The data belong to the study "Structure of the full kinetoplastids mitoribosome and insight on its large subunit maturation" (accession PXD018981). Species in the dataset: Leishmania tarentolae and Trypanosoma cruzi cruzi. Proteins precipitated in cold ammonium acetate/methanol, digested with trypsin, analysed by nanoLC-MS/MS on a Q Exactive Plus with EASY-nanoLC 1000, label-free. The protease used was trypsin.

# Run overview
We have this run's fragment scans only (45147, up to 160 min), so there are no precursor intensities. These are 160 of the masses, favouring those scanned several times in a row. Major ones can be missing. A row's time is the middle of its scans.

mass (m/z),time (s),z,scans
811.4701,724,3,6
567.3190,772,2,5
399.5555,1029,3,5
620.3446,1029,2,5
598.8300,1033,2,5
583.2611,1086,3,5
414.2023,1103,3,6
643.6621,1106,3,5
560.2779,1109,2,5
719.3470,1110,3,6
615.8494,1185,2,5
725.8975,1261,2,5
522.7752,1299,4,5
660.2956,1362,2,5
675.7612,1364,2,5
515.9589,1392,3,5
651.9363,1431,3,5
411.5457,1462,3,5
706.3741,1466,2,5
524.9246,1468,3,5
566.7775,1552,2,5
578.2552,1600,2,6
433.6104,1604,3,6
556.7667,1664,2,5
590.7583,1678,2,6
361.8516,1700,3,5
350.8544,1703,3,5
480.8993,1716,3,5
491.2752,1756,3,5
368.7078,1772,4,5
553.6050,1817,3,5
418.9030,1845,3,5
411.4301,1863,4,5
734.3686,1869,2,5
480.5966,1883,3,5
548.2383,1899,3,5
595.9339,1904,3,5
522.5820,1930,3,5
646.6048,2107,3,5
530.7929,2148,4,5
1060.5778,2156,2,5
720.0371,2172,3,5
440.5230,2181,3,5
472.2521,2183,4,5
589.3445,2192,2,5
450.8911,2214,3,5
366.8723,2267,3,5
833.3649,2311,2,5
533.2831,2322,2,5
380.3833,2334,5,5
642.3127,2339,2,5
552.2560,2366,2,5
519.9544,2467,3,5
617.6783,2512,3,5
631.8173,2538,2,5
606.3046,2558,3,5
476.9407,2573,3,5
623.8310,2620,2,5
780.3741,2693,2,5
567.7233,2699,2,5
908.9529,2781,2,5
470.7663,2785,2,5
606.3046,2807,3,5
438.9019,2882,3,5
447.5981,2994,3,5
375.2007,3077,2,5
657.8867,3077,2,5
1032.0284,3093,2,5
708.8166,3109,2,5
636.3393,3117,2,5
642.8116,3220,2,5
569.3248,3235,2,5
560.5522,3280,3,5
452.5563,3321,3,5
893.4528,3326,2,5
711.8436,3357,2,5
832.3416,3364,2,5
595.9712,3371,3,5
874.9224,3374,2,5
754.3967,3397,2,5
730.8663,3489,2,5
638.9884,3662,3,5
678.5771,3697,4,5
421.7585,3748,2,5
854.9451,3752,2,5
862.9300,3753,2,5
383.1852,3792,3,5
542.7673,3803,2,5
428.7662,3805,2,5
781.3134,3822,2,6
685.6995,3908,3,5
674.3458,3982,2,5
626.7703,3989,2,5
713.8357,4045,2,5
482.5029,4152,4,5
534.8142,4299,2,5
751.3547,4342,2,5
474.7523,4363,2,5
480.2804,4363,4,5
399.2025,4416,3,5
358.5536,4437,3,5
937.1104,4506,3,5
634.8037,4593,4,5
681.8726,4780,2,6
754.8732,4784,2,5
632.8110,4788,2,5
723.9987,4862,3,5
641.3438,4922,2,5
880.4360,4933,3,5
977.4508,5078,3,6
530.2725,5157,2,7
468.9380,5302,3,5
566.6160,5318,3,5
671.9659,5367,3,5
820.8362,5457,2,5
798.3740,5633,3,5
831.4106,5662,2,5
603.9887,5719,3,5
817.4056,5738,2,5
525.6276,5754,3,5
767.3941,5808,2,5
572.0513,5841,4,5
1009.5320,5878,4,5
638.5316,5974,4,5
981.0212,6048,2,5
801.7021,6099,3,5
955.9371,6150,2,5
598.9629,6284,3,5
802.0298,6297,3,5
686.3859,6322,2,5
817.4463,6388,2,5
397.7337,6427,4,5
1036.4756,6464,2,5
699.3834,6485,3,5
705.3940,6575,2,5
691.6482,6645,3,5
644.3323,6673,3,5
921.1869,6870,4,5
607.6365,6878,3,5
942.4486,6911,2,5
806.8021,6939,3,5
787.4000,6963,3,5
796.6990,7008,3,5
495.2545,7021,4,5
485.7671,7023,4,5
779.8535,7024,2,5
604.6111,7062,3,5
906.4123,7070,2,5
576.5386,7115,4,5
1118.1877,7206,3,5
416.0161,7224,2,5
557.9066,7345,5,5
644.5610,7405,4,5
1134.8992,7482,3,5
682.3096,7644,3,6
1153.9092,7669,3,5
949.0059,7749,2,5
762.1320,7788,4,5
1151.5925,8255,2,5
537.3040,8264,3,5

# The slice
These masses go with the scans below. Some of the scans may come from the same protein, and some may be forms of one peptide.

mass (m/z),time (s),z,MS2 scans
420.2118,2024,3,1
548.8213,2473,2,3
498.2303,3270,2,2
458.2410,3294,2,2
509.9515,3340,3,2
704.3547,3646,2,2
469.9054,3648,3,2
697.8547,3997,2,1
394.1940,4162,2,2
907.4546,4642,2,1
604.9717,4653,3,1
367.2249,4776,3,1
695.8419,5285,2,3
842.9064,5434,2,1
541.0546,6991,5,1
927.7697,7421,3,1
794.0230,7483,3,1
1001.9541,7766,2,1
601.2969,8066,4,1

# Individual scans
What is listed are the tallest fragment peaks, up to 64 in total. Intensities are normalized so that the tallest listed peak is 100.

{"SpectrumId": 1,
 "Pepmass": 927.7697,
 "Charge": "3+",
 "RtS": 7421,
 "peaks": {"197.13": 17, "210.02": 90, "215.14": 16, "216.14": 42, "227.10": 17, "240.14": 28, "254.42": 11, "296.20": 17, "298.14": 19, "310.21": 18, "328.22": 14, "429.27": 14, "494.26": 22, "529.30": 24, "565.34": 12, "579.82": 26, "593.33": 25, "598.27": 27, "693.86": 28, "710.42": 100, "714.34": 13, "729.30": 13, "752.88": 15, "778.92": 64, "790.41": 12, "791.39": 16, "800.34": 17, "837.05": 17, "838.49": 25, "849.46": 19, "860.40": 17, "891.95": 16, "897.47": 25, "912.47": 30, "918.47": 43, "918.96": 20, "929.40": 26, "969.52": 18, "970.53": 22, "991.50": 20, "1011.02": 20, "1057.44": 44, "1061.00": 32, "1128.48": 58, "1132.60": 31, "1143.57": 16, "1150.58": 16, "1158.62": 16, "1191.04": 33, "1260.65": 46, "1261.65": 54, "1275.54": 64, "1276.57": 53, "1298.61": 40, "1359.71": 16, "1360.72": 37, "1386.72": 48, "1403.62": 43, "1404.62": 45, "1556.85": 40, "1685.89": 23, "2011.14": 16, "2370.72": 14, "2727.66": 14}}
Ions assigned: b5 at 529.30, y4 at 598.27, y5 at 729.30, b13++ at 752.88, b7 at 791.39, y6 at 800.34, b8-H2O at 860.40, y7 at 929.40, b9 at 991.50, y8 at 1057.44, y9 at 1128.48, y10 at 1275.54, y11 at 1403.62, y11 M+1 at 1404.62
ID: ALSKEMMSIQEKQFAQEAMYMER as its M+2 isotope, probability 99%

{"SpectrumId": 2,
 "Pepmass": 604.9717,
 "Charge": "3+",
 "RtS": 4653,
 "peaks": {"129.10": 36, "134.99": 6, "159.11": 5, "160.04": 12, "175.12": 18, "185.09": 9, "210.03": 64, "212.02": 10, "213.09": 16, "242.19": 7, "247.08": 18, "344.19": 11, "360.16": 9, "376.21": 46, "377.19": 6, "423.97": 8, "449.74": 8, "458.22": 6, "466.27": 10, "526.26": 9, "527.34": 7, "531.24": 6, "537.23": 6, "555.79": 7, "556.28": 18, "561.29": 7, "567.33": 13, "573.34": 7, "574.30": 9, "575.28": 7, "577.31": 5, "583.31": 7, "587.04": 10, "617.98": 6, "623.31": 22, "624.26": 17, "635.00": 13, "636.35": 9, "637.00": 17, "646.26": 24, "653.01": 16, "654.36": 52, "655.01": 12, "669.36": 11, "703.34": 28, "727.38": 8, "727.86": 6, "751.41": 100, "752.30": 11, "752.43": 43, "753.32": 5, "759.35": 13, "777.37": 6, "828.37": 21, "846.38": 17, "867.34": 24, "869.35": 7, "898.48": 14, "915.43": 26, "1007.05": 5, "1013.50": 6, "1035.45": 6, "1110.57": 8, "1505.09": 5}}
Ions assigned: y1-H2O at 129.10, b2 at 247.08, internal KSGA at 344.19, b3 at 360.16, y6++ at 376.21, y7++ at 449.74, b9++ at 458.22, y3 at 466.27, y9++ at 555.79, y15+++ at 561.29, y4 at 567.33, b5 at 575.28, y5-H2O at 636.35, y5 at 654.36, b7 at 703.34, y13++ at 727.38, y6 at 751.41, y7 at 898.48, b9 at 915.43, y8 at 1013.50, y9 at 1110.57
ID: MDIKSGAPDFPSTYRK, probability 99%

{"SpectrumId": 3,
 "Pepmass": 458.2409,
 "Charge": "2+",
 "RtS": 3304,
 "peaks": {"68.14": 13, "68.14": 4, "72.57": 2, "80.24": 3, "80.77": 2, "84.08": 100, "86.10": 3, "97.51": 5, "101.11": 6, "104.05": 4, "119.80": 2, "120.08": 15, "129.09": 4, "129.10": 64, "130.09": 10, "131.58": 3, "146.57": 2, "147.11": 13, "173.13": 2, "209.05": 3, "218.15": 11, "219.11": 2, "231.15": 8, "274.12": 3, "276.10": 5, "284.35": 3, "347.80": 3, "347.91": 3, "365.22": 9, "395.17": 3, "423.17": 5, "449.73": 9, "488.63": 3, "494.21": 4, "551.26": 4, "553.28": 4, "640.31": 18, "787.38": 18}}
Ions assigned: imm. K-NH3 at 84.08, a1 at 101.11, imm. M at 104.05, imm. F at 120.08, y1-H2O at 129.10, y1-NH3 at 130.09, y1 at 147.11, y2 at 218.15, internal SGM at 276.10, y3 at 365.22, internal FSGM at 423.17, p-NH3++ at 449.73, b5 at 551.26, y5 at 553.28, y6 at 640.31, y7 at 787.38
ID: KFSGMFAK, probability 99%

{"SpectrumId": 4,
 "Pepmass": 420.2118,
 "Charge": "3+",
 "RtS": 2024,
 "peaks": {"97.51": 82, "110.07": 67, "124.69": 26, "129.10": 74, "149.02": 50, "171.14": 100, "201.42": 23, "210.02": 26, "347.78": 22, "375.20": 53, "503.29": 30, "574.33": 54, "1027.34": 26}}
Ions assigned: imm. H at 110.07, y3 at 375.20, y4 at 503.29, y5 at 574.33
ID: HMDTSLAKAER, probability 90%

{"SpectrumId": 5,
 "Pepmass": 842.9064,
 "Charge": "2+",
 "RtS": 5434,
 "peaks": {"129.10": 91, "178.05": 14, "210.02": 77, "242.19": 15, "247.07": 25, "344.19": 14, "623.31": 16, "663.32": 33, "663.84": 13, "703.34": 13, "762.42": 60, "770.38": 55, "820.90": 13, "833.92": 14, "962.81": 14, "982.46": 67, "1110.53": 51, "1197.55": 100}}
Relative to scan 2, the neutral mass is about 128.10 Da lighter. The peaks in common include scan 2's b2 and b7. Shifted by that mass, divided by the ion's charge: that scan's y6 to 623.31 (y5 here), y7 to 770.38 (y6 here), y9 to 982.46 (y8 here), y13++ to 663.32 (y12++ here).
Ions assigned: internal IK at 242.19, b2 at 247.07, internal KSGA at 344.19, y5 at 623.31, y12++ at 663.32, b7 at 703.34, y6 at 770.38, y8 at 982.46, y10 at 1110.53, y11 at 1197.55
ID: MDIKSGAPDFPSTYR, probability 99%

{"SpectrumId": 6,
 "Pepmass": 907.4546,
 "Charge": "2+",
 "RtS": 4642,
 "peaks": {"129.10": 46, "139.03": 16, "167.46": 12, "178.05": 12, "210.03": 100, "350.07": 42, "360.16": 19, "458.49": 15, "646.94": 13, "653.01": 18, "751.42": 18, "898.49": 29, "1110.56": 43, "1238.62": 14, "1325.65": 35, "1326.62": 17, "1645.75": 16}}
Ions assigned: y1-H2O at 129.10, b3 at 360.16, y6 at 751.42, y7 at 898.49, y9 at 1110.56, y11 at 1238.62, y12 at 1325.65
ID: MDIKSGAPDFPSTYRK as its M+1 isotope, probability 90%

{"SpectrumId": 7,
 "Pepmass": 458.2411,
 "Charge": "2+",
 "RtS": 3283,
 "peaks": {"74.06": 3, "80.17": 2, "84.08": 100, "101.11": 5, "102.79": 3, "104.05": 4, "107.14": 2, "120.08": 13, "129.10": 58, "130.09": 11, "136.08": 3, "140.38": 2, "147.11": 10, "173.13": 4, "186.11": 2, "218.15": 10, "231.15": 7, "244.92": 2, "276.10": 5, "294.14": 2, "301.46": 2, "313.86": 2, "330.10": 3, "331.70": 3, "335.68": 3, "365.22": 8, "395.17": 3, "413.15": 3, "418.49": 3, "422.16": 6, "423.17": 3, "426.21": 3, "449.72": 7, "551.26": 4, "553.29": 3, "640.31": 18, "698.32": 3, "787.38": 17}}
Same precursor as scan 3 and at about the same time. Shared peaks include scan 3's b5, y1, y2, y3, y6 and y7.
Ions assigned: imm. K-NH3 at 84.08, a1 at 101.11, imm. M at 104.05, imm. F at 120.08, y1-H2O at 129.10, y1-NH3 at 130.09, y1 at 147.11, y2 at 218.15, internal SGM at 276.10, y3 at 365.22, p-NH3++ at 449.72, b5 at 551.26, y6 at 640.31, y7 at 787.38
ID: KFSGMFAK, probability 99%

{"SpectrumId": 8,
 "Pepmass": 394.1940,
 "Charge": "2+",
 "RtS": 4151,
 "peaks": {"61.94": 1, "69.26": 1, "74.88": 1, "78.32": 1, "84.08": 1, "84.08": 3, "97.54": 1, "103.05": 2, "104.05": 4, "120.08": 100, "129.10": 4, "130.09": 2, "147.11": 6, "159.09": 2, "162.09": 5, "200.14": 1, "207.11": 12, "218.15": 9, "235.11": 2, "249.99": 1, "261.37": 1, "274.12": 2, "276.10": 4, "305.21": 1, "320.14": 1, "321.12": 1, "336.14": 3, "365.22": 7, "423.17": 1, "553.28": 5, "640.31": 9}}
Compared with scan 3, this peptide measures about 128.09 Da lighter. Recurring here: scan 3's y1, y2, y3, y5 and y6. Moved by the same mass: that scan's b5 to 423.17 (b4 here).
Ions assigned: imm. K-NH3 at 84.08, imm. M at 104.05, imm. F at 120.08, y1-H2O at 129.10, y1-NH3 at 130.09, y1 at 147.11, y2-H2O at 200.14, a2 at 207.11, y2 at 218.15, b2 at 235.11, b3-H2O at 274.12, internal SGM at 276.10, internal GMF at 336.14, y3 at 365.22, b4 at 423.17, y5 at 553.28, y6 at 640.31
ID: FSGMFAK, probability 99%

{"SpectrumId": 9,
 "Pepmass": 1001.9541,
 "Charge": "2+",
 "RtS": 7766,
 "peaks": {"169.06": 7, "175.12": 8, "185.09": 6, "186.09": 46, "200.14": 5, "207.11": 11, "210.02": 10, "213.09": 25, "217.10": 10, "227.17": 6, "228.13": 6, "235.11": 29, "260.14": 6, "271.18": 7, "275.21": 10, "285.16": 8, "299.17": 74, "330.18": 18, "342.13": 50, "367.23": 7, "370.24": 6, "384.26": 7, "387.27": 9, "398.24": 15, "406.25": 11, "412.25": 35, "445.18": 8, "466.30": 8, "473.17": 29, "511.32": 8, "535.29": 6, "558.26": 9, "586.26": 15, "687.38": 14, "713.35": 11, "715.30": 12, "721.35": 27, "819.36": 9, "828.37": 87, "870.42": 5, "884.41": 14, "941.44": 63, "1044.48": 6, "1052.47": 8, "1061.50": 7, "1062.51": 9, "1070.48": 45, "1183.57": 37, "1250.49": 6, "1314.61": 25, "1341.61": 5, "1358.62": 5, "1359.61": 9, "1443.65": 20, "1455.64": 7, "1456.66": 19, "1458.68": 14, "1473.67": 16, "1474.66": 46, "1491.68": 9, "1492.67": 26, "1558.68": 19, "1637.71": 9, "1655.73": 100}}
Ions assigned: internal PD-CO at 185.09, a2 at 207.11, internal PD at 213.09, b2-H2O at 217.10, b2 at 235.11, internal MK at 260.14, y2 at 275.21, b3-H2O at 330.18, internal PDE at 342.13, y3 at 406.25, internal PDEM at 473.17, y4 at 535.29, internal PDEML at 586.26, internal PDEMLE at 715.30, y6 at 721.35, y14-H2O++ at 819.36, y14++ at 828.37, y7 at 884.41, y8 at 941.44, b9-H2O at 1044.48, y9-H2O at 1052.47, y9 at 1070.48, y10 at 1183.57, y11 at 1314.61, y12 at 1443.65, y13 at 1558.68, y14-H2O at 1637.71, y14 at 1655.73
ID: FSIPDEMLEGYGEEMKK, probability 90%

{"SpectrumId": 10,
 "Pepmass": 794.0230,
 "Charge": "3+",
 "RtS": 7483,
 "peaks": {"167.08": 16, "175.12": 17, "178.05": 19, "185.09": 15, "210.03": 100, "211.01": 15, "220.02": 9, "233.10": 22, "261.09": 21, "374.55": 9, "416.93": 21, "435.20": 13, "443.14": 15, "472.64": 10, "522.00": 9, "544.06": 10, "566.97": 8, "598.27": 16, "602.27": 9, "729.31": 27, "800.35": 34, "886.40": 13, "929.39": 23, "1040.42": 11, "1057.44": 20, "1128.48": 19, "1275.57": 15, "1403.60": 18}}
Ions assigned: y1 at 175.12, a2 at 233.10, b2 at 261.09, y3 at 435.20, y4 at 598.27, y5 at 729.31, y6 at 800.35, y14-NH3++ at 886.40, y7 at 929.39, y8-NH3 at 1040.42, y8 at 1057.44, y9 at 1128.48, y10 at 1275.57, y11 at 1403.60
ID: EMMSIQEKQFAQEAMYMER, probability 99%

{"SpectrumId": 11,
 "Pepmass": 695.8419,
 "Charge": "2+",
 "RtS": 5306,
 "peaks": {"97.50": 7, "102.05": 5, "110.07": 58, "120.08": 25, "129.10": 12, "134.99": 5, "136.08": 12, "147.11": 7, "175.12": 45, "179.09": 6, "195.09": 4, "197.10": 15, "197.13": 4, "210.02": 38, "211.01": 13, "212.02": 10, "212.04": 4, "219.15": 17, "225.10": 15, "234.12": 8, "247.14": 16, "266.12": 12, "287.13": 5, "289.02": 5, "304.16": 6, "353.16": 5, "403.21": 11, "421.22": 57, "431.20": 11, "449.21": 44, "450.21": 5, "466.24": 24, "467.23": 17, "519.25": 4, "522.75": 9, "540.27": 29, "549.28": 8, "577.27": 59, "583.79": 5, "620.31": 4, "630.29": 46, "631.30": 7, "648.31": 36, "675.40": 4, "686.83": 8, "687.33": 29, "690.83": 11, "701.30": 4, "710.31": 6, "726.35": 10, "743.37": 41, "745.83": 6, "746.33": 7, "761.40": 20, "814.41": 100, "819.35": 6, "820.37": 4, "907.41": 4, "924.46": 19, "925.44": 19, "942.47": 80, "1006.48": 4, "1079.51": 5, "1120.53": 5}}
Ions assigned: imm. E at 102.05, imm. H at 110.07, imm. Y at 136.08, y1 at 175.12, internal SH-CO at 197.10, a2 at 197.13, internal SH at 225.10, internal HQ at 266.12, y2-NH3 at 287.13, y2 at 304.16, internal SHQ at 353.16, a4 at 421.22, b4-H2O at 431.20, b4 at 449.21, internal LSHQ at 466.24, y3 at 467.23, y8++ at 540.27, a5 at 549.28, b5 at 577.27, y9++ at 583.79, a6 at 620.31, y4 at 630.29, b6 at 648.31, p-H2O++ at 686.83, p-NH3++ at 687.33, y5-NH3 at 726.35, y5 at 743.37, b7 at 761.40, y6 at 814.41, b8 at 924.46, y7-NH3 at 925.44, y7 at 942.47
ID: [-17.0265]-QLSHQALYYER, probability 99%

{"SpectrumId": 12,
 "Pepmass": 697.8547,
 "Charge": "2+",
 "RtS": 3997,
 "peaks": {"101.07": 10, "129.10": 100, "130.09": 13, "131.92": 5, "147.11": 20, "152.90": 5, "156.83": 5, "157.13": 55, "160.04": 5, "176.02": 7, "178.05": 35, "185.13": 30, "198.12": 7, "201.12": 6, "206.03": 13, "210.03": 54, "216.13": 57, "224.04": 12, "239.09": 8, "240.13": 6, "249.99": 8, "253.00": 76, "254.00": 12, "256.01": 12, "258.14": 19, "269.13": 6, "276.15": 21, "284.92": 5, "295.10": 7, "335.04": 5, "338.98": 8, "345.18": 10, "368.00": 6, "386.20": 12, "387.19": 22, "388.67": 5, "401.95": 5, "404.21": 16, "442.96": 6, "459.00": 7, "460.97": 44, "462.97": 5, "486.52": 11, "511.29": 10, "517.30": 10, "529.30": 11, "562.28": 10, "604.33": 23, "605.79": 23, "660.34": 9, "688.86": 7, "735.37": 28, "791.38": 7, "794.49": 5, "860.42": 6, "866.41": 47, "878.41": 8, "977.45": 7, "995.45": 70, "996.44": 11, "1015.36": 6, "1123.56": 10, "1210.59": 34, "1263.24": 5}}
Ions assigned: imm. Q at 101.07, y1-H2O at 129.10, y1-NH3 at 130.09, y1 at 147.11, a2 at 157.13, b2 at 185.13, internal SK-H2O at 198.12, internal LS at 201.12, internal SK at 216.13, y2-H2O at 258.14, y2 at 276.15, internal SKE at 345.18, y3-H2O at 386.20, y3-NH3 at 387.19, y3 at 404.21, b5-H2O at 511.29, y4 at 517.30, b5 at 529.30, y9++ at 562.28, y5 at 604.33, y10++ at 605.79, b6 at 660.34, p-H2O++ at 688.86, y6 at 735.37, b7 at 791.38, y7 at 866.41, b8 at 878.41, y8-H2O at 977.45, y8 at 995.45, y9 at 1123.56, y10 at 1210.59
ID: ALSKEMMSIQEK, probability 99%

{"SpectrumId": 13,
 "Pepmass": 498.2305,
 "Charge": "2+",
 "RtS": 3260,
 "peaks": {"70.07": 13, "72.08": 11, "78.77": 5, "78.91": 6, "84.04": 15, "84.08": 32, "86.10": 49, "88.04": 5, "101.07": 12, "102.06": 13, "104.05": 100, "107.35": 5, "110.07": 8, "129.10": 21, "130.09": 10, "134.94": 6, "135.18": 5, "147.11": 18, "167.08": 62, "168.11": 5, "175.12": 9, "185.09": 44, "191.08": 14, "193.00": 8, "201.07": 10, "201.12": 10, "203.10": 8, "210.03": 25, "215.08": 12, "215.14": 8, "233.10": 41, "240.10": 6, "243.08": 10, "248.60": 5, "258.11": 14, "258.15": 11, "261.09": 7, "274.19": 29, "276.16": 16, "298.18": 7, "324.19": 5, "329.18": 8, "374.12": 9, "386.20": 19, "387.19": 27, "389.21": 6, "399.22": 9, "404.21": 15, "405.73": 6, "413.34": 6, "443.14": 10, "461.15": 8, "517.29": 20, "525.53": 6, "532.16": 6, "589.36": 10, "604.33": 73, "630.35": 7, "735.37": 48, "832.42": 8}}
Compared with scan 12, this peptide measures about 399.25 Da lighter. The peaks in common include that scan's y1, y2, y3, y4, y5 and y6. Moved by the same mass: scan 12's b6 to 261.09 (b2 here).
Ions assigned: imm. E-H2O at 84.04, imm. K-NH3 at 84.08, imm. L/I at 86.10, imm. Q at 101.07, a1 at 102.06, imm. M at 104.05, y1-H2O at 129.10, y1-NH3 at 130.09, y1 at 147.11, internal SI at 201.12, a2 at 233.10, internal QE-H2O at 240.10, b2-H2O at 243.08, internal QE at 258.11, y2-H2O at 258.15, b2 at 261.09, y2 at 276.16, internal SIQ at 329.18, b3-H2O at 374.12, y3-H2O at 386.20, y3-NH3 at 387.19, y3 at 404.21, b4-H2O at 461.15, y4 at 517.29, y5 at 604.33, y6 at 735.37
ID: EMMSIQEK, probability 99%

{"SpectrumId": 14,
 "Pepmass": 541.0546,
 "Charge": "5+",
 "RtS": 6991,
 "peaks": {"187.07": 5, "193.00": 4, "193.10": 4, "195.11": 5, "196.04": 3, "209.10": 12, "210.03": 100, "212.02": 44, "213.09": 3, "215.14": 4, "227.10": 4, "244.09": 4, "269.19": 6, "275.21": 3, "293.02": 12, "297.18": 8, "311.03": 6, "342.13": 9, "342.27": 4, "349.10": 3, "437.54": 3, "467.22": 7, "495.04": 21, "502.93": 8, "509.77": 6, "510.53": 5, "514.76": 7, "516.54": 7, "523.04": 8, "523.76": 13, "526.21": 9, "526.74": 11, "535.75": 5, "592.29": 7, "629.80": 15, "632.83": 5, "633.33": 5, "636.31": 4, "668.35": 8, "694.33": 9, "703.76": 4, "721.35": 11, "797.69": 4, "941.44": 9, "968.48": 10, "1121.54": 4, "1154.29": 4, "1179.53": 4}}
Relative to scan 9, the neutral mass is about 698.34 Da heavier. Recurring here: that scan's y2, y6 and y8.
Ions assigned: y3-NH3++ at 195.11, b2 at 209.10, y2 at 275.21, internal PDE at 342.13, b8++ at 467.22, b9-H2O++ at 514.76, b9++ at 523.76, b5-NH3 at 526.21, y9-H2O++ at 526.74, y9++ at 535.75, y10++ at 592.29, b11++ at 629.80, b12++ at 694.33, y6 at 721.35, y8 at 941.44
ID: HAYGNRFSIPDEMLEGYGEEMKK, probability 90%

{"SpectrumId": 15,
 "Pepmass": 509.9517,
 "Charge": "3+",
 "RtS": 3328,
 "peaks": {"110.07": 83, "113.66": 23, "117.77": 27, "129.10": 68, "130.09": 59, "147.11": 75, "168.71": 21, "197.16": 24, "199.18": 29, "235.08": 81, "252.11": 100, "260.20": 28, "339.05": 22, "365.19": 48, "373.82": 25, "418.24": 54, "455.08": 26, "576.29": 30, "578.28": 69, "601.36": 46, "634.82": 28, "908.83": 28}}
Ions assigned: imm. H at 110.07, y1-H2O at 129.10, y1-NH3 at 130.09, y1 at 147.11, b2-NH3 at 235.08, b2 at 252.11, y2 at 260.20, b3 at 365.19, y7++ at 418.24, internal PHNNI at 576.29, b10++ at 578.28, y5 at 601.36, b11++ at 634.82
ID: NHLLTNPHNNIIK, probability 99%

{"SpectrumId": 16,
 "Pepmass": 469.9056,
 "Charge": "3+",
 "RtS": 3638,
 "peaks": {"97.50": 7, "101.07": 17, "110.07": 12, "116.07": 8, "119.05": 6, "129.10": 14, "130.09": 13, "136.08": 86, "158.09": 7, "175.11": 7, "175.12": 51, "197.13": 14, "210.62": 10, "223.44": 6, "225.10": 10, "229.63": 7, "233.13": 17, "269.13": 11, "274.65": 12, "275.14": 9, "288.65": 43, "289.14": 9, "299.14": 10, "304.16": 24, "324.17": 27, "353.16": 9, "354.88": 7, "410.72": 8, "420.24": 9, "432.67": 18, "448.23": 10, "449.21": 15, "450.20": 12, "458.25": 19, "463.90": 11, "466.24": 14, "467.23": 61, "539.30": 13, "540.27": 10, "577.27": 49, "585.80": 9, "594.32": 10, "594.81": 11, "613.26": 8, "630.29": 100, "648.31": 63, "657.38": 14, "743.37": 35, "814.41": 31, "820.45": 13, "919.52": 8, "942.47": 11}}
Against scan 11, the neutral mass is about 17.03 Da heavier. Recurring here: scan 11's y1, y2, y3, y4, y5, y6, y7 and y8++. Moved by the same mass: scan 11's b4 to 466.24.
Ions assigned: a1 at 101.07, imm. H at 110.07, imm. Y at 136.08, y1-NH3 at 158.09, y1 at 175.12, internal SH at 225.10, b5-H2O++ at 288.65, b5-NH3++ at 289.14, y2 at 304.16, b6-H2O++ at 324.17, internal SHQ at 353.16, b4-H2O at 448.23, b4-NH3 at 449.21, y3-NH3 at 450.20, p-H2O+++ at 463.90, b4 at 466.24, y3 at 467.23, y8++ at 540.27, b5-NH3 at 577.27, y4-NH3 at 613.26, y4 at 630.29, b6-NH3 at 648.31, y5 at 743.37, y6 at 814.41, y7 at 942.47
ID: QLSHQALYYER, probability 99%

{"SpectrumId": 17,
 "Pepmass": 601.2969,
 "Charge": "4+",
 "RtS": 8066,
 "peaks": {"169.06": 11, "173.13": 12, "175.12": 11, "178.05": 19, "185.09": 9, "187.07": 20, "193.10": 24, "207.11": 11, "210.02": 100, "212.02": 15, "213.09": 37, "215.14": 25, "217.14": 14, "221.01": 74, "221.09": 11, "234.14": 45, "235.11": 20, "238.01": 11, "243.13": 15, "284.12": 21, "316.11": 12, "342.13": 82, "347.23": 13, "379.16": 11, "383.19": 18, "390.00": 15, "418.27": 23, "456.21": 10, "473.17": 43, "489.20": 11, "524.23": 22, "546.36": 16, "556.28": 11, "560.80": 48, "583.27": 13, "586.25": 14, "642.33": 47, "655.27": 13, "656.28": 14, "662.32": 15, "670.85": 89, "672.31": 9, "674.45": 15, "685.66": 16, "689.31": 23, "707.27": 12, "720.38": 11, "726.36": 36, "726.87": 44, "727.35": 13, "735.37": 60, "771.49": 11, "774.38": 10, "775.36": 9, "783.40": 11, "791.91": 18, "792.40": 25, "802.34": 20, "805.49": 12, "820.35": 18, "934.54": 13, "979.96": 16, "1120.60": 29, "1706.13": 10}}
Against scan 9, this peptide measures about 399.26 Da heavier. Shared peaks include scan 9's b2. Shifted by that mass: scan 9's y4 to 934.54 (y8 here), y6 to 1120.60 (y10 here).
Ions assigned: internal EG-H2O at 169.06, internal PD-CO at 185.09, internal EG at 187.07, internal GY-CO at 193.10, a2 at 207.11, internal PD at 213.09, internal LE-CO at 215.14, internal GY at 221.09, y2 at 234.14, b2 at 235.11, internal LE at 243.13, internal GEE at 316.11, internal PDE at 342.13, y3 at 347.23, y4 at 418.27, internal PDEM at 473.17, y5 at 546.36, y10++ at 560.80, internal PDEML at 586.25, y11++ at 642.33, y12-NH3++ at 662.32, y12++ at 670.85, y6 at 674.45, y18+++ at 685.66, b6 at 689.31, y13-H2O++ at 726.36, y13-H2O++ M+1 at 726.87, y13++ at 735.37, y14-NH3++ at 783.40, y14++ at 791.91, b7-H2O at 802.34, y7 at 805.49, b7 at 820.35, y8 at 934.54, y10 at 1120.60
ID: FSIPDEMLEGYGEEMKKALSK, probability 99%

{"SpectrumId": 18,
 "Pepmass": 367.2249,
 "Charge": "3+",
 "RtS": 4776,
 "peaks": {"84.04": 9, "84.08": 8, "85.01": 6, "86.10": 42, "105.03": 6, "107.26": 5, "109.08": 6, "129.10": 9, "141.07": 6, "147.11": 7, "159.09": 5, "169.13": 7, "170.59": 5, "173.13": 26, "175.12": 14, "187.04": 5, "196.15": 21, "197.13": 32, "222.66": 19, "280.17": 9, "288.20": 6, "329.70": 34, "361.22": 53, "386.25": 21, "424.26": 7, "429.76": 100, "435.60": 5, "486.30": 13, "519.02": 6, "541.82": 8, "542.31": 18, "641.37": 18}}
Ions assigned: imm. Q-NH3 at 84.04, imm. L/I at 86.10, y1 at 175.12, y3++ at 222.66, y4++ at 280.17, y2 at 288.20, y5++ at 329.70, p-H2O+++ at 361.22, y6++ at 386.25, b4-H2O at 424.26, y7++ at 429.76, y8++ at 486.30, y4-NH3 at 542.31, y5-NH3 at 641.37
ID: QLSLVDRLR, probability 99%

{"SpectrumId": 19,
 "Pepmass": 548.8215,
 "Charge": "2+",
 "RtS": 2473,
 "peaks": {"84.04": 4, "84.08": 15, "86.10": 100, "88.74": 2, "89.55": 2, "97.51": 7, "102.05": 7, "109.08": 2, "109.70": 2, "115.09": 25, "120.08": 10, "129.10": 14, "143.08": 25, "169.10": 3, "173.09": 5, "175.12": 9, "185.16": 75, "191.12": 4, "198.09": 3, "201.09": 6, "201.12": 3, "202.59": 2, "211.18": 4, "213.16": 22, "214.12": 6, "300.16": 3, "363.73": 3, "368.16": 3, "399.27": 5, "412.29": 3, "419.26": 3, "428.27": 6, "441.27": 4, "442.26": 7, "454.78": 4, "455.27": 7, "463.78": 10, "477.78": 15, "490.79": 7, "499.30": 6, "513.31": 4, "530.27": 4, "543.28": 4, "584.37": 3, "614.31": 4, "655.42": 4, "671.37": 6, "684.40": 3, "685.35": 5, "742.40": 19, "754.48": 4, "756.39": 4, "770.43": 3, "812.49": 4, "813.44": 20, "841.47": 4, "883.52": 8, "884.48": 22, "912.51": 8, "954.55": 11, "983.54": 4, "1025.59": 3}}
Ions assigned: -
ID: unassigned

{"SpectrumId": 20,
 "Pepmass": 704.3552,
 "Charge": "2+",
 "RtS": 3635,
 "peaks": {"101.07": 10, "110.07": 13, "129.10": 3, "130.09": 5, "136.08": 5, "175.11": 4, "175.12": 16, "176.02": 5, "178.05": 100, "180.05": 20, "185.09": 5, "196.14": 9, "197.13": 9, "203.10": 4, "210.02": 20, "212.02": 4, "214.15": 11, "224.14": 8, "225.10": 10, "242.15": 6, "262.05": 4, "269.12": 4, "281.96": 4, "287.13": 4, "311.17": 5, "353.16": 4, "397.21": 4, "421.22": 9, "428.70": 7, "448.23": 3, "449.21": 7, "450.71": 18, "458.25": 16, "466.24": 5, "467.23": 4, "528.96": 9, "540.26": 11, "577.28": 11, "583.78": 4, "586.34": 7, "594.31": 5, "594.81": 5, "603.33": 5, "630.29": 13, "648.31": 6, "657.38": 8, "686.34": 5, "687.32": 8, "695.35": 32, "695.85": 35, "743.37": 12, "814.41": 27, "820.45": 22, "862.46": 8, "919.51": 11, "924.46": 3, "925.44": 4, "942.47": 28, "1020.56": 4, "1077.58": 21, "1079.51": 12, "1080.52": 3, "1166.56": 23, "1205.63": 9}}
Same neutral mass as scan 16, at another charge and at about the same time. Shared peaks include that scan's b4, y1, y3, y4, y5, y6, y7 and y8++.
Ions assigned: a1 at 101.07, imm. H at 110.07, imm. Y at 136.08, y1 at 175.12, a2 at 214.15, b2-H2O at 224.14, internal SH at 225.10, b2 at 242.15, y2-NH3 at 287.13, b3-H2O at 311.17, internal SHQ at 353.16, b4-H2O at 448.23, b4-NH3 at 449.21, b4 at 466.24, y3 at 467.23, y8++ at 540.26, b5-NH3 at 577.28, y9++ at 583.78, y4 at 630.29, b6-NH3 at 648.31, p-H2O++ at 695.35, p-NH3++ at 695.85, y5 at 743.37, y6 at 814.41, b8-NH3 at 924.46, y7-NH3 at 925.44, y7 at 942.47, y8 at 1079.51, y9 at 1166.56
ID: QLSHQALYYER, probability 99%

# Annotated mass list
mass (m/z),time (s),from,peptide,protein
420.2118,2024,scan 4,HMDTSLAKAER,Uncharacterized protein (A0A7J6YHU4)
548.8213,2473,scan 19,unassigned,-
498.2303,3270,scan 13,EMMSIQEK,Uncharacterized protein (A0A2V2WLL9)
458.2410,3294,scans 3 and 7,KFSGMFAK,Uncharacterized protein (A0A2V2WLL9)
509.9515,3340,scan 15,NHLLTNPHNNIIK,Uncharacterized protein (A0A2V2WLL9)
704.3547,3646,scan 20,QLSHQALYYER,Uncharacterized protein (A0A2V2WLL9)
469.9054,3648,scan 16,QLSHQALYYER,Uncharacterized protein (A0A2V2WLL9)
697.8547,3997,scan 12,ALSKEMMSIQEK,Uncharacterized protein (A0A2V2WLL9)
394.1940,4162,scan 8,FSGMFAK,Uncharacterized protein (A0A2V2WLL9)
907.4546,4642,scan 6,MDIKSGAPDFPSTYRK as its M+1 isotope,Uncharacterized protein (A0A2V2WLL9)
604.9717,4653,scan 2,MDIKSGAPDFPSTYRK,Uncharacterized protein (A0A2V2WLL9)
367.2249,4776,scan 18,QLSLVDRLR,Uncharacterized protein (A0A7J6YHU4)
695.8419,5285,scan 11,[-17.0265]-QLSHQALYYER,Uncharacterized protein (A0A2V2WLL9)
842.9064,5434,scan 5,MDIKSGAPDFPSTYR,Uncharacterized protein (A0A2V2WLL9)
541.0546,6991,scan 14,HAYGNRFSIPDEMLEGYGEEMKK,Uncharacterized protein (A0A2V2WLL9)
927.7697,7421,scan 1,ALSKEMMSIQEKQFAQEAMYMER as its M+2 isotope,Uncharacterized protein (A0A2V2WLL9)
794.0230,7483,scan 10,EMMSIQEKQFAQEAMYMER,Uncharacterized protein (A0A2V2WLL9)
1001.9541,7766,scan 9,FSIPDEMLEGYGEEMKK,Uncharacterized protein (A0A2V2WLL9)
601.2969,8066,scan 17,FSIPDEMLEGYGEEMKKALSK,Uncharacterized protein (A0A2V2WLL9)

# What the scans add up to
- Scans 1, 2, 3, 5, 6, 7, 8, 9, 10, 11, 12, 13, 14, 15, 16, 17 and 20: 13 peptides of Uncharacterized protein (C3747_87g53, A0A2V2WLL9, Trypanosoma cruzi). These scans cover residues 165-210, 237-249, 356-366 and 389-412 of its 429 residues.
- Scans 4 and 18: 2 peptides of Uncharacterized protein (ECC02_000713, A0A7J6YHU4, Trypanosoma cruzi). These scans cover residues 105-113 and 174-184 of its 734 residues.